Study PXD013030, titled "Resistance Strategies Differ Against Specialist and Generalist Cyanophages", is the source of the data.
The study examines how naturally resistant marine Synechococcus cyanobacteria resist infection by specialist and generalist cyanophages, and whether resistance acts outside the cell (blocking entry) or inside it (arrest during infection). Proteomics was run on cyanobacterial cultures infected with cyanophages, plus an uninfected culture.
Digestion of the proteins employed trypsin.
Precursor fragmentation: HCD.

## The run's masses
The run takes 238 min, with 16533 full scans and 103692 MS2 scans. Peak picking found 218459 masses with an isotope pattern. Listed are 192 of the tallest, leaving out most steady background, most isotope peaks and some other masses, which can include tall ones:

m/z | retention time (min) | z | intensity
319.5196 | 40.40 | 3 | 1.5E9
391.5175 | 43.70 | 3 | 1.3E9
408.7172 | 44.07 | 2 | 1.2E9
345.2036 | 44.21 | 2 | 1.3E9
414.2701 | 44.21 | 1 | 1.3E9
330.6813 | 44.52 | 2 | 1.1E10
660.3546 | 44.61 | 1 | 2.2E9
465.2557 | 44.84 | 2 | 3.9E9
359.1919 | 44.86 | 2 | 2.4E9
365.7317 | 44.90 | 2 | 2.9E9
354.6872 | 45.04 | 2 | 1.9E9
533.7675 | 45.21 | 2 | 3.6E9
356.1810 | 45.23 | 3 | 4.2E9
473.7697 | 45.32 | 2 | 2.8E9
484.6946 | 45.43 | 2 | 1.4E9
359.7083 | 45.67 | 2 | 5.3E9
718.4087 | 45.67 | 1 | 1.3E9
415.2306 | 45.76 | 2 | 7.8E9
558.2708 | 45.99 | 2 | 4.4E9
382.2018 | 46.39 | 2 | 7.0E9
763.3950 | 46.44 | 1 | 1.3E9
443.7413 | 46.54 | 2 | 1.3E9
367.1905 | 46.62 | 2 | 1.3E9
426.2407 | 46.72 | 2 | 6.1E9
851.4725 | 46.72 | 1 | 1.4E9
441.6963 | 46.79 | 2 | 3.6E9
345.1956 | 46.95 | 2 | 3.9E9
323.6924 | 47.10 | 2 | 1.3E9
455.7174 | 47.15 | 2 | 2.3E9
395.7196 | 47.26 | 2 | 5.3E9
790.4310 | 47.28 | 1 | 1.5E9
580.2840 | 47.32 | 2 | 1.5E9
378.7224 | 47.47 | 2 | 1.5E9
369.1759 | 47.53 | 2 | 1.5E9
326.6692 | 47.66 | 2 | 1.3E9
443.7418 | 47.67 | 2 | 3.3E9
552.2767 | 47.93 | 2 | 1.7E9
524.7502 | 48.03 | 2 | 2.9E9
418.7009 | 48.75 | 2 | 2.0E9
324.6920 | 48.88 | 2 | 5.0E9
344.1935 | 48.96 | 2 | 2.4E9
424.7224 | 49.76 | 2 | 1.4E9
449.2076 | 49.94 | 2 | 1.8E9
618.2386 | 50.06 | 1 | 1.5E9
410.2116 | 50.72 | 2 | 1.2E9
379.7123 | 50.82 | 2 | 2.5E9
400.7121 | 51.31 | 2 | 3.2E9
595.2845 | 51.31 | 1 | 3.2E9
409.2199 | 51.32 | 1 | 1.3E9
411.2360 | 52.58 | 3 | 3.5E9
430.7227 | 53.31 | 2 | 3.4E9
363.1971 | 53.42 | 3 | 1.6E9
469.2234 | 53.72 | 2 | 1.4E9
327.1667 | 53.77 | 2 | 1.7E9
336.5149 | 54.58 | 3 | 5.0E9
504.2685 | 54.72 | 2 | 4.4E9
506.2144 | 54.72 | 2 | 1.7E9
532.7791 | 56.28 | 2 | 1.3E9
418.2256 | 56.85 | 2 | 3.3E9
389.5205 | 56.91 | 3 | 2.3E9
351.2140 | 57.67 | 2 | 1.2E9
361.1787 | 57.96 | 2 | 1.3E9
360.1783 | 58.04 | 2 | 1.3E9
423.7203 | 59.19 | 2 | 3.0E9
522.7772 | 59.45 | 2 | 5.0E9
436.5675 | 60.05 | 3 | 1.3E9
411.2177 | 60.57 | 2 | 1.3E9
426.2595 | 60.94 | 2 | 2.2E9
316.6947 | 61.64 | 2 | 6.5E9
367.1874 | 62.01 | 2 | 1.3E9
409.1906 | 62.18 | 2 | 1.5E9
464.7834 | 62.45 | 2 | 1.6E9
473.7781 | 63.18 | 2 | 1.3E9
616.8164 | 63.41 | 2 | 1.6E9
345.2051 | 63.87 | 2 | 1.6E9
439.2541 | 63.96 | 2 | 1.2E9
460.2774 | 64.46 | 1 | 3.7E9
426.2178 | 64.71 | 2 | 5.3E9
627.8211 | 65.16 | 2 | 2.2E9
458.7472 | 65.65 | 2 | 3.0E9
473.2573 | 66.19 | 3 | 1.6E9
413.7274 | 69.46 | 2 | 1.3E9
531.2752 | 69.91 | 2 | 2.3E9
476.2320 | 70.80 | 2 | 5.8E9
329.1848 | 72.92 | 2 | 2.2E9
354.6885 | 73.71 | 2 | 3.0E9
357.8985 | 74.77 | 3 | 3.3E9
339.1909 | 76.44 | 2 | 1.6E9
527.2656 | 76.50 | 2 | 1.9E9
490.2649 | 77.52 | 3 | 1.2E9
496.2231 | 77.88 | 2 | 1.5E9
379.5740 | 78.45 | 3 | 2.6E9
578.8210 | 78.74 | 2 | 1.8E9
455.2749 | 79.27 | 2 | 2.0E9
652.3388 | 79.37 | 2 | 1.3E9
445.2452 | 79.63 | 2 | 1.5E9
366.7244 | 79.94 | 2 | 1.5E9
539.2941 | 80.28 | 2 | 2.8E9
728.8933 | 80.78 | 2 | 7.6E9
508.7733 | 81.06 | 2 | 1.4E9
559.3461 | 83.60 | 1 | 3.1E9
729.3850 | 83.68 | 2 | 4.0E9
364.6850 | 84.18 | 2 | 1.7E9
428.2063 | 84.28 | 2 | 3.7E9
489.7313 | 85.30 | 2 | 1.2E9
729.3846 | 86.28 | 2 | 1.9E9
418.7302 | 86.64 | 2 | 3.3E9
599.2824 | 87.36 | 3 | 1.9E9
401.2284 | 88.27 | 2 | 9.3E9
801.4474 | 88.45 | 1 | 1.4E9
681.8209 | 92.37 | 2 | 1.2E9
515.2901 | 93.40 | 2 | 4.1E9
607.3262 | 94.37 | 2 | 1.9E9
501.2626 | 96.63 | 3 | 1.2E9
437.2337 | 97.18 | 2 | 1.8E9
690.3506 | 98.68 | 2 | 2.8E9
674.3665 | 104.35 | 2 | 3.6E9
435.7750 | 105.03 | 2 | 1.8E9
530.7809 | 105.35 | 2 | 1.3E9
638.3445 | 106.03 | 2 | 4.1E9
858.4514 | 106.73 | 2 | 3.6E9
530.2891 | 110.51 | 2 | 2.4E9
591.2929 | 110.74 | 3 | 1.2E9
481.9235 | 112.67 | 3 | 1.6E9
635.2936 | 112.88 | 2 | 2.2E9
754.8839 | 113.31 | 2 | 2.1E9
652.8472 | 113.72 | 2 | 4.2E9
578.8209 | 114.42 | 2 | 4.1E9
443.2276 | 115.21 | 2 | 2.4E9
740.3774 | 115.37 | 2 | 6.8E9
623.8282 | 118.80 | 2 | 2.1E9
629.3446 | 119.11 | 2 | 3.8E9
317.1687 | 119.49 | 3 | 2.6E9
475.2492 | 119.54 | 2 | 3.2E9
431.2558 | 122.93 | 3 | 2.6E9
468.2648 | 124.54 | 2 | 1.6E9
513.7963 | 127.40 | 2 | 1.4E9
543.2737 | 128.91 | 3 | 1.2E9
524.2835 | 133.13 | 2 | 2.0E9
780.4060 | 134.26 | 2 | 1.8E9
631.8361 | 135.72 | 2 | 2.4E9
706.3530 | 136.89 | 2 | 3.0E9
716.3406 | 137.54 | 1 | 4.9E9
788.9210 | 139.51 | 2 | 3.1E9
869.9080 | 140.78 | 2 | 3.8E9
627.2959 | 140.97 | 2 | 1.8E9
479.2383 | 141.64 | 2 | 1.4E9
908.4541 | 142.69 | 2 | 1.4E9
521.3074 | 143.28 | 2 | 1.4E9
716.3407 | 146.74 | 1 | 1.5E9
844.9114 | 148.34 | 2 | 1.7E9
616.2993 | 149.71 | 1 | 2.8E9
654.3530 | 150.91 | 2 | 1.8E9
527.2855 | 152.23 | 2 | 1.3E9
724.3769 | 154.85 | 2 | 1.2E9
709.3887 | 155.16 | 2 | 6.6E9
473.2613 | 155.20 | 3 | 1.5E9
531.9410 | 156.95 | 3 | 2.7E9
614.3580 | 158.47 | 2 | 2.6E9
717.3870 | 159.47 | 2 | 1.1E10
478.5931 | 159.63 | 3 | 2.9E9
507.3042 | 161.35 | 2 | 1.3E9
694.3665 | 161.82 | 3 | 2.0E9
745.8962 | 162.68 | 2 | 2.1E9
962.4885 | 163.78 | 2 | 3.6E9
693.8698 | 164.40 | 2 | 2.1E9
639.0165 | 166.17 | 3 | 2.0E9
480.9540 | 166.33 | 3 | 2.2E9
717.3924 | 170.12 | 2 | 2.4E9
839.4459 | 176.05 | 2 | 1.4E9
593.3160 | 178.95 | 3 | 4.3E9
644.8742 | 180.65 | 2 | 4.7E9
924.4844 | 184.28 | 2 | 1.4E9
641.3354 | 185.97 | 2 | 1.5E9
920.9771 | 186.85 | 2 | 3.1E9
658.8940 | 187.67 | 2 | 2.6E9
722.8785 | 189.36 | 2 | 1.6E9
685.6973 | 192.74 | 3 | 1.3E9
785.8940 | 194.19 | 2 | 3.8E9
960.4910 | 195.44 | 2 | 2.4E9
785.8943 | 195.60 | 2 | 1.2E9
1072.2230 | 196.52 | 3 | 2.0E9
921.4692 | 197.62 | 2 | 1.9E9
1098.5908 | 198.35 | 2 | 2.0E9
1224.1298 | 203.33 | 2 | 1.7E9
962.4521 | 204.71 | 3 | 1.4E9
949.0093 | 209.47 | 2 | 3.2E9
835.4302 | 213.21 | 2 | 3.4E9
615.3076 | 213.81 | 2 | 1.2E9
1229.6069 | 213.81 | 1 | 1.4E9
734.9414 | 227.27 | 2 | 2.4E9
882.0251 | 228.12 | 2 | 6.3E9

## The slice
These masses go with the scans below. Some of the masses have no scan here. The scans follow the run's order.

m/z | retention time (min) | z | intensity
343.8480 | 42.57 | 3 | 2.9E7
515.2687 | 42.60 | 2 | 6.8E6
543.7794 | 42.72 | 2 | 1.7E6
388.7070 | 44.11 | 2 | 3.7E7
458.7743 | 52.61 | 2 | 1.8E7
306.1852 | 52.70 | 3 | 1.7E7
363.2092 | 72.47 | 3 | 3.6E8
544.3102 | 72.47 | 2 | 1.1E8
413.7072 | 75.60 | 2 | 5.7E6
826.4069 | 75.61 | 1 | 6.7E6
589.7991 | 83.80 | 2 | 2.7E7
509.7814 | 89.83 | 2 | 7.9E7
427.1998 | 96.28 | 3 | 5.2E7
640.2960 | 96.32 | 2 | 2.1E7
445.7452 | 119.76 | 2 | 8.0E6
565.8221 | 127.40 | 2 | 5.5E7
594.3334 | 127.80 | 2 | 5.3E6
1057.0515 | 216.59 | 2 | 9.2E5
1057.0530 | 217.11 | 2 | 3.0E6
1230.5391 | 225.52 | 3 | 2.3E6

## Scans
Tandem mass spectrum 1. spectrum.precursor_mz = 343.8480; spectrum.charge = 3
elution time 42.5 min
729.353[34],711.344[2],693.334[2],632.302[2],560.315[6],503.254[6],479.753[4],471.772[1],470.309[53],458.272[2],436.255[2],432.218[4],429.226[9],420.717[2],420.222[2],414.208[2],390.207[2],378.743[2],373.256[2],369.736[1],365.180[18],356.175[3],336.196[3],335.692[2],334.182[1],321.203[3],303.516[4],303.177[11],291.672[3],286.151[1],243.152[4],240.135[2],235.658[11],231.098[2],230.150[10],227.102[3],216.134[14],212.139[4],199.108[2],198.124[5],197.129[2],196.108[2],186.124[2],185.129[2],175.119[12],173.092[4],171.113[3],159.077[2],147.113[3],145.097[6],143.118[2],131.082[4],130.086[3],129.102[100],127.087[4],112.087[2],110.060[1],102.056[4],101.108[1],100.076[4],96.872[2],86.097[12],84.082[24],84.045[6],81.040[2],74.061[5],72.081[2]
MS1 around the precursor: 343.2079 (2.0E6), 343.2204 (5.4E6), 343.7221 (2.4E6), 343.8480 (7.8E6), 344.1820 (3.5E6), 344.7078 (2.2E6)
Peak annotations: 74.061 imm. T, 84.045 imm. E-H2O, 84.082 imm. K-NH3, 101.108 imm. K, 102.056 imm. E, 112.087 imm. R-NH3, 145.097 a2, 173.092 b2, 175.119 y1, 286.151 y2-NH3, 303.177 y2, 356.175 y6-H2O^2, 365.180 y6^2, 414.208 y3-H2O, 420.222 y7-H2O^2, 420.717 y7-NH3^2, 429.226 y7^2, 432.218 y3, 479.753 y8^2, 503.254 y4, 632.302 y5, 711.344 y6-H2O, 729.353 y6
Assignment: ATKPEAEQR
Assignment confidence: firm

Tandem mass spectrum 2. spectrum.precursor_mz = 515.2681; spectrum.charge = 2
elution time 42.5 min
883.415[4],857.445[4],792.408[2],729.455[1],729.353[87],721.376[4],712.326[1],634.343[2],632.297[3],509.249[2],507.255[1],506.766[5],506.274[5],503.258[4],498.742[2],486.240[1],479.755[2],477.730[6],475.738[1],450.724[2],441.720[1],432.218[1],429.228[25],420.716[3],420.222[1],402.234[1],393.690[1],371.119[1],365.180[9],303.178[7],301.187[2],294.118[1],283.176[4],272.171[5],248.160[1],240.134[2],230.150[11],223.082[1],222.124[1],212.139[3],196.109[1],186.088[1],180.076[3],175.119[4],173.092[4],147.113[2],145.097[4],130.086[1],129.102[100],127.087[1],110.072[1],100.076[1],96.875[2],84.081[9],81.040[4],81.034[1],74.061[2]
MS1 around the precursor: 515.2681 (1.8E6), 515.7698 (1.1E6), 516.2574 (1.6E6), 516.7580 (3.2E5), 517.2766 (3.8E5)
Same neutral mass as scan 1, in a different charge state and at about the same time. Recurring here: scan 1's y2, y3, y4, y5, y6, y6^2, y7^2 and y8^2.
Peak annotations: 74.061 imm. T, 84.081 imm. K-NH3, 145.097 a2, 173.092 b2, 175.119 y1, 212.139 int. TK-H2O, 230.150 int. TK, 283.176 b3-H2O, 301.187 b3, 303.178 y2, 365.180 y6^2, 420.222 y7-H2O^2, 420.716 y7-NH3^2, 429.228 y7^2, 432.218 y3, 479.755 y8^2, 503.258 y4, 632.297 y5, 712.326 y6-NH3, 729.353 y6, 857.445 y7
Assignment: ATKPEAEQR
Assignment confidence: good

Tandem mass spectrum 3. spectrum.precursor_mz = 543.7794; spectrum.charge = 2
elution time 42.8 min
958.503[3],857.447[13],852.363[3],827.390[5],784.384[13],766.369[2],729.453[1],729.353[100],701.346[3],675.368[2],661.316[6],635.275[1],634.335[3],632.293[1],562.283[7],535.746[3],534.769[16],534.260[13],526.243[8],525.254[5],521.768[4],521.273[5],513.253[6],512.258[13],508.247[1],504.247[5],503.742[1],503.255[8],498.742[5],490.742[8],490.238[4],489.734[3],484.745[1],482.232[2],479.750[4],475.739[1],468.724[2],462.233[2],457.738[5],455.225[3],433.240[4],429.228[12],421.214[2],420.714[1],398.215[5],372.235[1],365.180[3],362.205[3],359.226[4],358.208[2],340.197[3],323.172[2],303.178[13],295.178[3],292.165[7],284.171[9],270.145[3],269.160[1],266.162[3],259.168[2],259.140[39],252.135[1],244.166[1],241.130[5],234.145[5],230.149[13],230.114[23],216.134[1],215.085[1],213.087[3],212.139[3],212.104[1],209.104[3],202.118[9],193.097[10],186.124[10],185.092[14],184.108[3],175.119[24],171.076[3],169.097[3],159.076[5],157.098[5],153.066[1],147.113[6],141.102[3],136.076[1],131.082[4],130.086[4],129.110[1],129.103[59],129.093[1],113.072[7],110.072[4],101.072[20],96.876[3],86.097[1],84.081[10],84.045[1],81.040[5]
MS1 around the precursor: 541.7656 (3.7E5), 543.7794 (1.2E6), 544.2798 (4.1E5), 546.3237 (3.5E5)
Compared with scan 1, this peptide measures about 57.02 Da heavier. Recurring here: scan 1's y1, y2, y4, y6, y6^2, y7^2 and y8^2. Moved by the same mass: scan 1's b2 to 230.114.
Peak annotations: 84.045 imm. E-H2O, 84.081 imm. K-NH3, 101.072 a1, 175.119 y1, 202.118 a2, 212.104 b2-H2O, 230.114 b2, 252.135 y4^2, 303.178 y2, 340.197 b3-H2O, 358.208 b3, 365.180 y6^2, 420.714 y7-NH3^2, 421.214 y7-NH3^2+i, 429.228 y7^2, 479.750 y8^2, 503.255 y4, 729.353 y6, 766.369 b7-H2O, 784.384 b7, 857.447 y7, 958.503 y8
Assignment: (cam)-ATKPEAEQR
Assignment confidence: fair

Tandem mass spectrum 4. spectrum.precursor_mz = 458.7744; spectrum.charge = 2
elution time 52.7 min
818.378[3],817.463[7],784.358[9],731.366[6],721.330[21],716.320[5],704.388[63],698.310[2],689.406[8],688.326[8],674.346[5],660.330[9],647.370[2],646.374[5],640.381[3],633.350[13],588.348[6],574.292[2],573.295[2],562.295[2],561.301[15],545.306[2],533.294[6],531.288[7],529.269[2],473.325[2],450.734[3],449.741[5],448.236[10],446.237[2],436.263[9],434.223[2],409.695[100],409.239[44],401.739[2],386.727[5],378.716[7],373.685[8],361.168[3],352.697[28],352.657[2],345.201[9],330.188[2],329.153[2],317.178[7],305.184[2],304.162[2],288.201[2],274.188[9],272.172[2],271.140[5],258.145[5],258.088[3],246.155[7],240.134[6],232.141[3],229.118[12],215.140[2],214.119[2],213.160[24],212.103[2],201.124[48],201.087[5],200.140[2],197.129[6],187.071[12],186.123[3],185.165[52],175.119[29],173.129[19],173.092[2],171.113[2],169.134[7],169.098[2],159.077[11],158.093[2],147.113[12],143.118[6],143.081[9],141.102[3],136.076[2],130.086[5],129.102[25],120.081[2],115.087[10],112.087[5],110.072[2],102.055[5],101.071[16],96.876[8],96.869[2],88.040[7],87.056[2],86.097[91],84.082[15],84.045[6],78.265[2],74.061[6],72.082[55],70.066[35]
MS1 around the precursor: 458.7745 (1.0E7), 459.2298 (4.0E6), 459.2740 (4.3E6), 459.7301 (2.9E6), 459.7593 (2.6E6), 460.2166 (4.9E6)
Peak annotations: 72.082 imm. V, 86.097 imm. L/I, 112.087 imm. R-NH3, 158.093 y1-NH3, 175.119 y1, 185.165 a2, 213.160 b2, 288.201 y2, 317.178 y4^2, 352.697 y5^2, 409.239 y6^2, 448.236 y3, 633.350 y4, 704.388 y5
Assignment: VLAK(cam)C(cam)LR
Assignment confidence: good

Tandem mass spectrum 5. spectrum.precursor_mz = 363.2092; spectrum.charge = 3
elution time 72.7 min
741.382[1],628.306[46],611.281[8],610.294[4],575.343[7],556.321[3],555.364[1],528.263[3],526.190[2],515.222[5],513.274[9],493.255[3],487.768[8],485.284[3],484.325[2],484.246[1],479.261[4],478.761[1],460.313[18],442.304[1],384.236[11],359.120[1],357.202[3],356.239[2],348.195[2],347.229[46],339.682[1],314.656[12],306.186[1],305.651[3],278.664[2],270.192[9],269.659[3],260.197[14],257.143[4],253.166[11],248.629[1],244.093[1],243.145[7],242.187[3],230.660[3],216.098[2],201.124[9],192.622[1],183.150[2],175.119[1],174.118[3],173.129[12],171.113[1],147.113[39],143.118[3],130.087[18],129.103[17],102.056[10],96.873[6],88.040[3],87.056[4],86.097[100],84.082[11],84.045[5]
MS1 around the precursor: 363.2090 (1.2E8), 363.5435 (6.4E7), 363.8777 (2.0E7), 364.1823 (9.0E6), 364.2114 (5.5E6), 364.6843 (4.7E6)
Peak annotations: 84.045 imm. E-H2O, 84.082 imm. K-NH3, 86.097 imm. L/I, 87.056 imm. N, 88.040 imm. D, 102.056 imm. E, 129.103 y1-H2O, 130.087 y1-NH3, 147.113 y1, 173.129 int. IS-CO, 174.118 y3^2, 192.622 b3^2, 201.124 int. IS, 216.098 int. NE-CO, 230.660 y4^2, 242.187 y2-H2O, 244.093 int. NE, 248.629 b4-NH3^2, 253.166 b2-NH3, 257.143 b4^2, 260.197 y2, 270.192 b2, 305.651 b5-H2O^2, 314.656 b5^2, 347.229 y3, 356.239 a3, 357.202 precursor-H2O^3, 359.120 int. NED, 384.236 b3, 442.304 y4-H2O, 460.313 y4, 478.761 y8-H2O^2, 485.284 a4, 487.768 y8^2, 513.274 b4, 515.222 int. RNED, 575.343 y5, 610.294 b5-H2O, 611.281 b5-NH3, 628.306 b5, 741.382 b6
Assignment: LRNEDISLK
Assignment confidence: firm

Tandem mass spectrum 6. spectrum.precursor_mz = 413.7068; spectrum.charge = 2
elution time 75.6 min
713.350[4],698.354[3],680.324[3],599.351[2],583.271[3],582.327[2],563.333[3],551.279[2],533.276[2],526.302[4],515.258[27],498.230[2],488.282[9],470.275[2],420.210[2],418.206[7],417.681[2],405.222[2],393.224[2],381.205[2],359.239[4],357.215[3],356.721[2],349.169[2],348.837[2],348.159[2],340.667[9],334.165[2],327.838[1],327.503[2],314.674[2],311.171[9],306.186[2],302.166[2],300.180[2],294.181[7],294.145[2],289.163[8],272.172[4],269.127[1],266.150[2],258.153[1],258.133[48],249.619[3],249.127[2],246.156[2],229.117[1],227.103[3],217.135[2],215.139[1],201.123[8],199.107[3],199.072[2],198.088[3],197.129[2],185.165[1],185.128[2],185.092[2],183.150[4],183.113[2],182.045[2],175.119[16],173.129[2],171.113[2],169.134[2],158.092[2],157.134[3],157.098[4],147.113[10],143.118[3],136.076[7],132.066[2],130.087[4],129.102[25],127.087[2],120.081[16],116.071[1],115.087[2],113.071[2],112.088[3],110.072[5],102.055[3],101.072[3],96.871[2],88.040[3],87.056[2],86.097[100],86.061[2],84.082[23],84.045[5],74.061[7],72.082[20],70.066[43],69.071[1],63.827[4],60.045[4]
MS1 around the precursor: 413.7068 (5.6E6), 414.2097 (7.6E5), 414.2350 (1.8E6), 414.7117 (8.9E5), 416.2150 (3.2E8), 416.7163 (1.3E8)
Peak annotations: 60.045 imm. S, 70.066 imm. P, 84.045 a1, 86.097 imm. L/I, 87.056 imm. N, 101.072 imm. Q, 102.055 imm. E, 112.088 imm. R-NH3, 158.092 y1-NH3, 173.129 int. SL-CO, 175.119 y1, 182.045 b2-NH3, 183.113 int. SL-H2O, 199.072 b2, 199.107 int. PE-CO, 201.123 int. SL, 227.103 int. PE, 249.127 y4-H2O^2, 249.619 y4-NH3^2, 258.133 y4^2, 289.163 y2, 294.145 b3-H2O, 314.674 y5^2, 418.206 y3, 498.230 y4-NH3, 515.258 y4, 698.354 y6-NH3
Assignment: (pyro)-QSLPENR
Assignment confidence: good

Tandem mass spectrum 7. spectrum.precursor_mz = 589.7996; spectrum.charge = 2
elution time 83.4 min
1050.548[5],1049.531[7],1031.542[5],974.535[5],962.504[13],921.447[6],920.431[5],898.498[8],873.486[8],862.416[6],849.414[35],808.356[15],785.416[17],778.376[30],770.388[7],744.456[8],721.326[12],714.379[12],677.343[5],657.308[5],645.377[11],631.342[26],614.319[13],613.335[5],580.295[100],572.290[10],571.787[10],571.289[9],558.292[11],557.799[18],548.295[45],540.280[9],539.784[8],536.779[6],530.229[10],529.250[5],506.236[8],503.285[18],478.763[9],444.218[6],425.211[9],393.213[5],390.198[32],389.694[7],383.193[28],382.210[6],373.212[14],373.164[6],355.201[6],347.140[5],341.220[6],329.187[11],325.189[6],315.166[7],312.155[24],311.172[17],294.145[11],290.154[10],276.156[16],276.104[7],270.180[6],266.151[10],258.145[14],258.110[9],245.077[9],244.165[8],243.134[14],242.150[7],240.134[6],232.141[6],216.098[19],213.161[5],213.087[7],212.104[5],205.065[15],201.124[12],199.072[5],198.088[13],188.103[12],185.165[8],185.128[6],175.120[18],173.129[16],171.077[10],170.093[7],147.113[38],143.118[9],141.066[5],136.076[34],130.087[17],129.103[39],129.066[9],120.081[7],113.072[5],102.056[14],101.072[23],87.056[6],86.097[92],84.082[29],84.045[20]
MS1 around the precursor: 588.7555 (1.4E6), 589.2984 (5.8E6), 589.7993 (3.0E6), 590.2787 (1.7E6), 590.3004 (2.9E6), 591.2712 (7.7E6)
Peak annotations: 84.045 imm. E-H2O, 84.082 imm. K-NH3, 86.097 imm. L/I, 87.056 imm. N, 101.072 a1, 102.056 imm. E, 129.103 y1-H2O, 130.087 y1-NH3, 147.113 y1, 173.129 int. SL-CO, 185.128 int. LA, 188.103 a2, 198.088 b2-H2O, 199.072 b2-NH3, 201.124 int. SL, 216.098 b2, 242.150 int. QL, 258.145 y2-H2O, 276.104 int. M(ox)Q, 276.156 y2, 311.172 b3-H2O, 312.155 b3-NH3, 329.187 b3, 347.140 int. AM(ox)Q, 382.210 b4-H2O, 383.193 b4-NH3, 389.694 y6^2, 390.198 y3, 393.213 y7-CH4SO^2, 425.211 y7^2, 503.285 y4, 529.250 b5-H2O, 530.229 b5-NH3, 580.295 precursor-H2O^2, 613.335 y5-H2O, 614.319 y5-NH3, 631.342 y5, 657.308 b6-H2O, 714.379 y6-CH4SO, 770.388 b7-H2O, 778.376 y6, 785.416 y7-CH4SO, 849.414 y7, 898.498 y8-CH4SO, 962.504 y8, 1049.531 y9
Assignment: QSLAM(ox)QLNEK picked at isotope +1
Assignment confidence: good

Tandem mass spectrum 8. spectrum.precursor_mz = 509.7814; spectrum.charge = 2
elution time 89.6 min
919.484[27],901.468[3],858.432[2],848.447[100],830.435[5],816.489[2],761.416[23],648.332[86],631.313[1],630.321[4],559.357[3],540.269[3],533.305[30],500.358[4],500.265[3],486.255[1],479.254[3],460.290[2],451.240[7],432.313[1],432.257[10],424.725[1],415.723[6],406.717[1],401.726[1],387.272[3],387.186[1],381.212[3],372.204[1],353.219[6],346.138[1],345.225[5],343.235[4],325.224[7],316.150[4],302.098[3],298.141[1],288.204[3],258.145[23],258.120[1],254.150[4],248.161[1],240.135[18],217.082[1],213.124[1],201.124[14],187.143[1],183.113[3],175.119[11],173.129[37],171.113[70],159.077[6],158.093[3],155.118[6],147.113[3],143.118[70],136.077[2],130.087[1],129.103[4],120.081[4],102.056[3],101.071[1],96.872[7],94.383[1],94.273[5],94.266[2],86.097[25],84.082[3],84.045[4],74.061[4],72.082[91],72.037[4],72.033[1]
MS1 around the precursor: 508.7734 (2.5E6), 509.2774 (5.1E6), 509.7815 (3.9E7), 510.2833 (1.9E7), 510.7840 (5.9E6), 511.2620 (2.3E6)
Peak annotations: 72.082 imm. V, 74.061 imm. T, 86.097 imm. L/I, 143.118 a2, 158.093 y1-NH3, 159.077 int. AS, 171.113 b2, 173.129 int. SI-CO, 175.119 y1, 183.113 int. SI-H2O, 201.124 int. SI, 217.082 int. DT, 240.135 b3-H2O, 258.145 b3, 288.204 y2, 298.141 int. SID-H2O, 316.150 int. SID, 345.225 y3, 353.219 b4-H2O, 372.204 y7-H2O^2, 381.212 y7^2, 387.186 int. ASID, 415.723 y8-H2O^2, 424.725 y8^2, 432.257 y4, 451.240 y9-H2O^2, 486.255 b5, 533.305 y5, 630.321 y6-H2O, 648.332 y6, 761.416 y7, 830.435 y8-H2O, 848.447 y8, 901.468 y9-H2O, 919.484 y9
Assignment: VASIDTSGIR
Assignment confidence: firm

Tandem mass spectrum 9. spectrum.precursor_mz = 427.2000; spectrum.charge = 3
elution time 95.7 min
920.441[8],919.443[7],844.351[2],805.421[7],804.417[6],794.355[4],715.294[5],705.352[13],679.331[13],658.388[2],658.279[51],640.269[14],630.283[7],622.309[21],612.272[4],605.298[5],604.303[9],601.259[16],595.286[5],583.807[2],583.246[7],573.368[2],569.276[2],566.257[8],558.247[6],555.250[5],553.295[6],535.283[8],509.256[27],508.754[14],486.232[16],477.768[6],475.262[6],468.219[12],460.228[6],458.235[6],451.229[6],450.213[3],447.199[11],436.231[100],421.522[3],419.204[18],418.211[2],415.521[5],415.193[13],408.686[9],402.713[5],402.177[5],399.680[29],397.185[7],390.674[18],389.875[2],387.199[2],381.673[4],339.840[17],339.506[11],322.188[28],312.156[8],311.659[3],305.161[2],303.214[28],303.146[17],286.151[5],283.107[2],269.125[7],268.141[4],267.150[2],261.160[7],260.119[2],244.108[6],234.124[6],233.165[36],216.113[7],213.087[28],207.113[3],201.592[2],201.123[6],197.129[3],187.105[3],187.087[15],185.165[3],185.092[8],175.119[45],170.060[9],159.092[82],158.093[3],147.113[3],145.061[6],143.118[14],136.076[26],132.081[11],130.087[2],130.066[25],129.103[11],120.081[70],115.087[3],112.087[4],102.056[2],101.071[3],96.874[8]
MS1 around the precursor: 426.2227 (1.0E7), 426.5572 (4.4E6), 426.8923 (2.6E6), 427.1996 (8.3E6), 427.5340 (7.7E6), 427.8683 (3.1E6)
Peak annotations: 102.056 a1, 112.087 imm. R-NH3, 120.081 imm. F, 158.093 y1-NH3, 159.092 imm. W, 175.119 y1, 216.113 int. GW-CO, 244.108 int. GW, 268.141 b2-H2O, 269.125 b2-NH3, 286.151 b2, 303.146 y4-NH3^2, 305.161 y2-NH3, 311.659 y4^2, 322.188 y2, 387.199 a3, 397.185 b3-H2O, 415.193 b3, 419.204 y3-NH3, 421.522 precursor-NH3^3, 436.231 y3, 458.235 a4, 468.219 b4-H2O, 486.232 b4, 583.246 b5-H2O, 601.259 b5, 604.303 y4-H2O, 622.309 y4, 630.283 a6, 640.269 b6-H2O, 658.279 b6, 679.331 y5, 794.355 y6, 844.351 b7
Assignment: EREAN(deam)GWNFR
Assignment confidence: firm

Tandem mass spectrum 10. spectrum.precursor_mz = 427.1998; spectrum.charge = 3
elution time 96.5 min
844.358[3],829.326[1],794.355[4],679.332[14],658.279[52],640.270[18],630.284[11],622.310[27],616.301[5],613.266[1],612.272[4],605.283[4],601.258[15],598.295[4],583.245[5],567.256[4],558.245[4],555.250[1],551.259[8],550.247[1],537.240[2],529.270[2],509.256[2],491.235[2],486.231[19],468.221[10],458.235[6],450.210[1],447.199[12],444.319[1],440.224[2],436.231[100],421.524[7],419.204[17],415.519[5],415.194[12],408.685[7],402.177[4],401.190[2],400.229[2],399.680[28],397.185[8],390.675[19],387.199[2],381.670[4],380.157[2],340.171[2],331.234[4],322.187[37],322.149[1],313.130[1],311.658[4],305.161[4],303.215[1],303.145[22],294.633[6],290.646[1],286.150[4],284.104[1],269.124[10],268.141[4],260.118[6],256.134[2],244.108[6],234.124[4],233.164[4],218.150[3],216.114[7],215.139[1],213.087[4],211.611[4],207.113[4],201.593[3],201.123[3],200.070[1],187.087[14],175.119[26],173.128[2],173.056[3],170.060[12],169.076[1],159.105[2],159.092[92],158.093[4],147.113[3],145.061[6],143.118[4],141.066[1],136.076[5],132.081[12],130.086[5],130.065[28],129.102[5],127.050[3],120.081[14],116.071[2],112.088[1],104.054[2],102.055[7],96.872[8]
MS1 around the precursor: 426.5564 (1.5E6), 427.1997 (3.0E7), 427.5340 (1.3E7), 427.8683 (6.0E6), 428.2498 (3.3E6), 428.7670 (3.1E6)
Same precursor as scan 9. The peaks in common include scan 9's b7, y1, y2, y3, y4, y4^2, y5 and y6.
Peak annotations: 102.055 a1, 112.088 imm. R-NH3, 120.081 imm. F, 145.061 int. N(deam)G-CO, 158.093 y1-NH3, 159.092 imm. W, 173.056 int. N(deam)G, 175.119 y1, 216.114 int. GW-CO, 244.108 int. GW, 268.141 b2-H2O, 269.124 b2-NH3, 286.150 b2, 303.145 y4-NH3^2, 305.161 y2-NH3, 311.658 y4^2, 322.187 y2, 340.171 y5^2, 387.199 a3, 397.185 b3-H2O, 415.194 b3, 419.204 y3-NH3, 421.524 precursor-NH3^3, 436.231 y3, 458.235 a4, 468.221 b4-H2O, 486.231 b4, 567.256 y9-NH3^2, 583.245 b5-H2O, 601.258 b5, 605.283 y4-NH3, 622.310 y4, 630.284 a6, 640.270 b6-H2O, 658.279 b6, 679.332 y5, 794.355 y6, 844.358 b7
Assignment: EREAN(deam)GWNFR
Assignment confidence: firm

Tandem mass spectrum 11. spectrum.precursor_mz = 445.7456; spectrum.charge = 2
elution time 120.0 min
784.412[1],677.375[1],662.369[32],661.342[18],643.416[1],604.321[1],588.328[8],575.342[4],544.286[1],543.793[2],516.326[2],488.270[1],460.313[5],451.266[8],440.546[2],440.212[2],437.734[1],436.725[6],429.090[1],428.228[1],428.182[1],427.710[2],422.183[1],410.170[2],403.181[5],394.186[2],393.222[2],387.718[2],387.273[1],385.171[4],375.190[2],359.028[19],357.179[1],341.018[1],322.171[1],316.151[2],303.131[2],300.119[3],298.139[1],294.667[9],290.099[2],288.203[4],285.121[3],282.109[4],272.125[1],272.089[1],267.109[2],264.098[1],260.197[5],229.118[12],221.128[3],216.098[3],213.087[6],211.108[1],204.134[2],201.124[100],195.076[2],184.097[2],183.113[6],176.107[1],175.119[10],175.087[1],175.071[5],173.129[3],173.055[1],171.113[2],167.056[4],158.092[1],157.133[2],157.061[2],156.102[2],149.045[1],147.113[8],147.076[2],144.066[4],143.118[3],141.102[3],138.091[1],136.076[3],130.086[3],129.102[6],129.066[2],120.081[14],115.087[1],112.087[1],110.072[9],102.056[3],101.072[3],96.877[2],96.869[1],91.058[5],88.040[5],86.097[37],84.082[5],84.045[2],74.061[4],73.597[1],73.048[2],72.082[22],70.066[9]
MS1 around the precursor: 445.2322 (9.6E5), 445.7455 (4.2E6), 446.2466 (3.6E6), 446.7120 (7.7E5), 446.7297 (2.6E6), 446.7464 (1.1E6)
Peak annotations: 84.082 imm. K-NH3, 86.097 imm. L/I, 88.040 a1, 129.102 y1-H2O, 130.086 y1-NH3, 147.113 y1, 201.124 a2, 211.108 b2-H2O, 229.118 b2, 260.197 y2, 272.089 int. SDS-H2O, 290.099 int. SDS, 298.139 b3-H2O, 316.151 b3, 403.181 int. LSDS, 460.313 y4, 575.342 y5, 662.369 y6
Assignment: DLSDSLIK
Assignment confidence: good

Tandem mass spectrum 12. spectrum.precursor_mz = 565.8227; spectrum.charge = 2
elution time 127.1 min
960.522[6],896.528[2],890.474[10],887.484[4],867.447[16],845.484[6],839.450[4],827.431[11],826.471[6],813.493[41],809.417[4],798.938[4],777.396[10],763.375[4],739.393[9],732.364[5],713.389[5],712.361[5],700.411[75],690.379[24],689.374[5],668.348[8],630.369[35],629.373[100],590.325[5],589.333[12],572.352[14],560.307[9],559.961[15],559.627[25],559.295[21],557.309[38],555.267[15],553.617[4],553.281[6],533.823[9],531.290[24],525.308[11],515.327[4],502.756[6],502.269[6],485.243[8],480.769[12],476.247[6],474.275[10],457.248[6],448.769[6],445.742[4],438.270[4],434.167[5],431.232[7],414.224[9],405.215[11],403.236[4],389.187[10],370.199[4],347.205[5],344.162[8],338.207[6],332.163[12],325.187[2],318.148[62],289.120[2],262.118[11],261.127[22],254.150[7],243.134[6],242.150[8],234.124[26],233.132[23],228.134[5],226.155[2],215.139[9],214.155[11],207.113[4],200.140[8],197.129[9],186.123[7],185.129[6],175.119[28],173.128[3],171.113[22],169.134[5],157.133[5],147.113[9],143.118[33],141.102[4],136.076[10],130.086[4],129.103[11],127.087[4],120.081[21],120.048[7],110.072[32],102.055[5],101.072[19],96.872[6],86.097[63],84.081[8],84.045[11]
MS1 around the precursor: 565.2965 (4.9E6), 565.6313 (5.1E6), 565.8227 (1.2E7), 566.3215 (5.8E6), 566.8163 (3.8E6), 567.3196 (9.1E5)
Peak annotations: 86.097 imm. L/I, 143.118 a2, 157.133 int. LA-CO, 171.113 b2, 175.119 y1, 185.129 int. LA, 233.132 int. IM(ox)-CO, 242.150 int. LAG, 254.150 b3-CH4SO, 261.127 int. IM(ox), 318.148 b3, 332.163 int. M(ox)LA, 389.187 int. M(ox)LAG, 403.236 a4, 431.232 b4, 438.270 b5-CH4SO, 448.769 y10-CH4SO^2, 474.275 a5, 480.769 y10^2, 502.269 b5, 515.327 y5, 533.823 precursor-CH4SO^2, 557.309 precursor-NH3^2, 559.295 b6, 572.352 y6, 629.373 y7, 700.411 y8, 813.493 y9, 839.450 b10-H2O, 896.528 y10-CH4SO, 960.522 y10
Assignment: GIM(ox)LAGGGALVR
Assignment confidence: firm

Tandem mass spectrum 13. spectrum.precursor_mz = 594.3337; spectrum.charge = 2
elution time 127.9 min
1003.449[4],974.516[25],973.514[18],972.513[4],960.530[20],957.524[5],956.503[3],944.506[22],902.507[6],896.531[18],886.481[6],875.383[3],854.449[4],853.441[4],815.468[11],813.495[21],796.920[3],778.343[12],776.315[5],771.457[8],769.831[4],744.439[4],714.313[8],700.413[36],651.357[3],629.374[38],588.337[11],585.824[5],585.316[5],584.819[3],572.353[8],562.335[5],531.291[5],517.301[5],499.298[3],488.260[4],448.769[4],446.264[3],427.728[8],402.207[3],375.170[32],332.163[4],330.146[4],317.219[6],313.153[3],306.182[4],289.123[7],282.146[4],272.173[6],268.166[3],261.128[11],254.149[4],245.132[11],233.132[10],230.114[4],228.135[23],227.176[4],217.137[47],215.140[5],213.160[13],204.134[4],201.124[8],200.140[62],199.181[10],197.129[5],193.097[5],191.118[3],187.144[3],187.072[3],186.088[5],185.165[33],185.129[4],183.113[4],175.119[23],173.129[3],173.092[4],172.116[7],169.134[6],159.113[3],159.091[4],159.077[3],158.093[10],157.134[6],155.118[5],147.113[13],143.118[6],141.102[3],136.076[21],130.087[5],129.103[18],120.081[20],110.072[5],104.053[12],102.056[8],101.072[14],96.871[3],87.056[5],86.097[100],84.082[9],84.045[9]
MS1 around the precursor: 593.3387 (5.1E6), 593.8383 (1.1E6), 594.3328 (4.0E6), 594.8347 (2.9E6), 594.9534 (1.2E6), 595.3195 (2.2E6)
Relative to scan 12, the neutral mass is about 57.02 Da heavier. Shared peaks include that scan's y1, y6, y7, y8, y9 and y10. Moved by the same mass: that scan's b2 to 228.135, b3 to 375.170.
Peak annotations: 86.097 imm. L/I, 87.056 a1, 104.053 imm. M, 158.093 y1-NH3, 175.119 y1, 186.088 int. AGG, 200.140 a2, 228.135 b2, 332.163 int. M(ox)LA, 375.170 b3, 562.335 precursor-CH4SO^2, 572.353 y6, 585.824 precursor-NH3^2, 629.374 y7, 700.413 y8, 813.495 y9, 896.531 y10-CH4SO, 960.530 y10
Assignment: (cam)-GIM(ox)LAGGGALVR
Assignment confidence: fair

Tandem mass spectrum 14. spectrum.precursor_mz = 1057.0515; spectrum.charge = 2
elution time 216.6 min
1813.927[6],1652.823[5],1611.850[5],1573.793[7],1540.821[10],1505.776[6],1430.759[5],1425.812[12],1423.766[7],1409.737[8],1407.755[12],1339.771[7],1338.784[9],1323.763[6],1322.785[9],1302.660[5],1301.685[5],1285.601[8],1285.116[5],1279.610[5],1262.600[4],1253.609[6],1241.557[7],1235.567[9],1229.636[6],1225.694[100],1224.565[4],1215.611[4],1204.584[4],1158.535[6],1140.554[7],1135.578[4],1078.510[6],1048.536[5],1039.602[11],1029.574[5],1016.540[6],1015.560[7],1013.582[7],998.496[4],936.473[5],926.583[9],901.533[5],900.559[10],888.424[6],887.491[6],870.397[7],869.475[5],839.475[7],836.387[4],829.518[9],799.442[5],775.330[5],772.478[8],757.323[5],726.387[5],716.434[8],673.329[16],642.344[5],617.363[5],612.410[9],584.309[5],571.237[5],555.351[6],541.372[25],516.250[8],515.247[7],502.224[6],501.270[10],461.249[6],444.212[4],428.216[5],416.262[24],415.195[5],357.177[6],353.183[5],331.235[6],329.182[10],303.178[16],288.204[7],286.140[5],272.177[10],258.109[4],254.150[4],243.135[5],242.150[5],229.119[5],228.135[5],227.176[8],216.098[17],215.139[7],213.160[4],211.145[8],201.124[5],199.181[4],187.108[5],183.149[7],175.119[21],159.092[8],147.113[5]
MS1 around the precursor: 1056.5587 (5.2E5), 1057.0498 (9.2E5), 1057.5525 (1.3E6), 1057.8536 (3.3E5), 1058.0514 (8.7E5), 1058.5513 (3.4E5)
Peak annotations: 159.092 imm. W, 175.119 y1, 242.150 int. IGA, 272.177 a2, 303.178 y3, 357.177 int. LQD, 415.195 b3, 416.262 y4, 502.224 b4, 757.323 b7-H2O, 772.478 y8, 775.330 b7, 869.475 y9-H2O, 870.397 b8-H2O, 887.491 y9, 888.424 b8, 1015.560 y10, 1048.536 precursor-NH3^2, 1225.694 y12, 1338.784 y13, 1425.812 y14, 1540.821 y15, 1611.850 y16, 1813.927 y18
Assignment: WLDSADSLPLQDTAALIGAR
Assignment confidence: firm

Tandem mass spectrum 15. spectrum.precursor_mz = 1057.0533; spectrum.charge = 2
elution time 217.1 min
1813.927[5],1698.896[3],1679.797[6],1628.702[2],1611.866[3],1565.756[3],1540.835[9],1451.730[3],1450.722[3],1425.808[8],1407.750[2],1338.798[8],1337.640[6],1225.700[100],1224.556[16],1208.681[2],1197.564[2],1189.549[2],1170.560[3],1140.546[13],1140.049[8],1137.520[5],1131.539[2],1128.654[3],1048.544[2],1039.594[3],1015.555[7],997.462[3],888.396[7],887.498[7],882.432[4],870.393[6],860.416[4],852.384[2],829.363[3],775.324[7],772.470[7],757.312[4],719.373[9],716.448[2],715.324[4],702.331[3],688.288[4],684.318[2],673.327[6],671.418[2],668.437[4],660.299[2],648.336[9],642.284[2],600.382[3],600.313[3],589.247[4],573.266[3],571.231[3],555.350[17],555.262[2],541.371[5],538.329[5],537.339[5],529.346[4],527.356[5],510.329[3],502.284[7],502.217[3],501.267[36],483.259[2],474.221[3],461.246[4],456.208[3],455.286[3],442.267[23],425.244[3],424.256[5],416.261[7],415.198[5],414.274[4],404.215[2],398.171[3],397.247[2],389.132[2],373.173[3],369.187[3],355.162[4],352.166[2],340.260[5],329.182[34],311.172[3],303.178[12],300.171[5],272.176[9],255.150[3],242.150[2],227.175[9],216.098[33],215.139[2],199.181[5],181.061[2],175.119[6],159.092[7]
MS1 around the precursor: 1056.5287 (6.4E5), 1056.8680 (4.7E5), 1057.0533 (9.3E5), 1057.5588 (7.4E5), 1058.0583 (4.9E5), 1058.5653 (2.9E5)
Same precursor as scan 14. Recurring here: scan 14's y8, y9, y10, y12, y14, y15, y16 and y18.
Peak annotations: 159.092 imm. W, 175.119 y1, 242.150 int. IGA, 272.176 a2, 300.171 b2, 303.178 y3, 389.132 int. DSAD, 415.198 b3, 416.261 y4, 529.346 y5, 555.262 b5-H2O, 573.266 b5, 600.382 y6, 660.299 a6, 671.418 y7, 688.288 b6, 757.312 b7-H2O, 772.470 y8, 775.324 b7, 870.393 b8-H2O, 887.498 y9, 1015.555 y10, 1048.544 precursor-NH3^2, 1128.654 y11, 1208.681 y12-NH3, 1225.700 y12, 1425.808 y14, 1540.835 y15, 1611.866 y16, 1698.896 y17, 1813.927 y18
Assignment: WLDSADSLPLQDTAALIGAR
Assignment confidence: firm

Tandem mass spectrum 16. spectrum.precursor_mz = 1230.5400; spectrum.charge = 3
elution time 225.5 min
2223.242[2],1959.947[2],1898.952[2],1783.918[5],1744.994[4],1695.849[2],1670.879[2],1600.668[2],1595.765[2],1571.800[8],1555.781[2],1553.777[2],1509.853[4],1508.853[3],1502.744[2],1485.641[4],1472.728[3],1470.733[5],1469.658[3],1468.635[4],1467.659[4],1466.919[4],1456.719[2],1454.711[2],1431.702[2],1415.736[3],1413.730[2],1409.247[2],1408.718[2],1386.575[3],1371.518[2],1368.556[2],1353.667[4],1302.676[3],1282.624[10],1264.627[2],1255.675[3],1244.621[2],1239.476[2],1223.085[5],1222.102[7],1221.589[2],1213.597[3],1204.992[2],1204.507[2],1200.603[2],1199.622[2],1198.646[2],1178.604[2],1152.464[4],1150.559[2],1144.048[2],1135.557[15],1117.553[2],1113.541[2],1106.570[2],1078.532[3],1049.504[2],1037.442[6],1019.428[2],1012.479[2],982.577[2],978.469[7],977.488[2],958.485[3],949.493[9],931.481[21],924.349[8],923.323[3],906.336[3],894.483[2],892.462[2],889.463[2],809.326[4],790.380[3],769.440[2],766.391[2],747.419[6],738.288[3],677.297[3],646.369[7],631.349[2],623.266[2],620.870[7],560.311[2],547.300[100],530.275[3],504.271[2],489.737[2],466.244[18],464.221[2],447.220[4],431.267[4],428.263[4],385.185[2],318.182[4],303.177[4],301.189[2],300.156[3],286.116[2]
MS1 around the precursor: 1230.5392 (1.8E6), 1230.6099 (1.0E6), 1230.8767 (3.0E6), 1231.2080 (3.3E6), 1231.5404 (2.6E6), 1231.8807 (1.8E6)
Peak annotations: 300.156 int. ADI, 303.177 y2, 466.244 y7-H2O^2, 530.275 y4-NH3, 547.300 y4, 623.266 b6, 646.369 y5, 738.288 b7, 747.419 y6, 809.326 b8, 906.336 b9-H2O, 924.349 b9, 931.481 y7-H2O, 949.493 y7, 1019.428 b10-H2O, 1037.442 b10, 1078.532 y8, 1117.553 y9-H2O, 1135.557 y9, 1152.464 b11, 1264.627 y10-H2O, 1282.624 y10, 1353.667 y11, 1368.556 b13-H2O, 1386.575 b13, 1467.659 y25-H2O^2, 1485.641 b14, 1595.765 y13, 1600.668 b15
Assignment: LDSSGYDADIDSFVDSDEYQNAFGEW(ox)TVPFQR
Assignment confidence: good

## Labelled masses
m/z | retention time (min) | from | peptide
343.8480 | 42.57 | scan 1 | ATKPEAEQR
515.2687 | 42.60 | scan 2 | ATKPEAEQR
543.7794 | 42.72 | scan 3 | (cam)-ATKPEAEQR (uncertain)
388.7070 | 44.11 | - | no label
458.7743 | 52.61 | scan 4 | VLAK(cam)C(cam)LR
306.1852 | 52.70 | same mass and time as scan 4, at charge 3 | VLAK(cam)C(cam)LR
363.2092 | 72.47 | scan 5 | LRNEDISLK
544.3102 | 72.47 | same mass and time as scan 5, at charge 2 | LRNEDISLK
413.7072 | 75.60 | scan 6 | (pyro)-QSLPENR
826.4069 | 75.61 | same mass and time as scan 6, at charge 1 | (pyro)-QSLPENR
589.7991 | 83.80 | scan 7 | QSLAM(ox)QLNEK picked at isotope +1
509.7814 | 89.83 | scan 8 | VASIDTSGIR
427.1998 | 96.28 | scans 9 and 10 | EREAN(deam)GWNFR
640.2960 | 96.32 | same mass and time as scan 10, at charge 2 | EREAN(deam)GWNFR
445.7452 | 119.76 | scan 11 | DLSDSLIK
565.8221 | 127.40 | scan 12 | GIM(ox)LAGGGALVR
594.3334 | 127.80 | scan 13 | (cam)-GIM(ox)LAGGGALVR (uncertain)
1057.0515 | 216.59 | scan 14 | WLDSADSLPLQDTAALIGAR
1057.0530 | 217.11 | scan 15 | WLDSADSLPLQDTAALIGAR
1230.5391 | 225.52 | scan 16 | LDSSGYDADIDSFVDSDEYQNAFGEW(ox)TVPFQR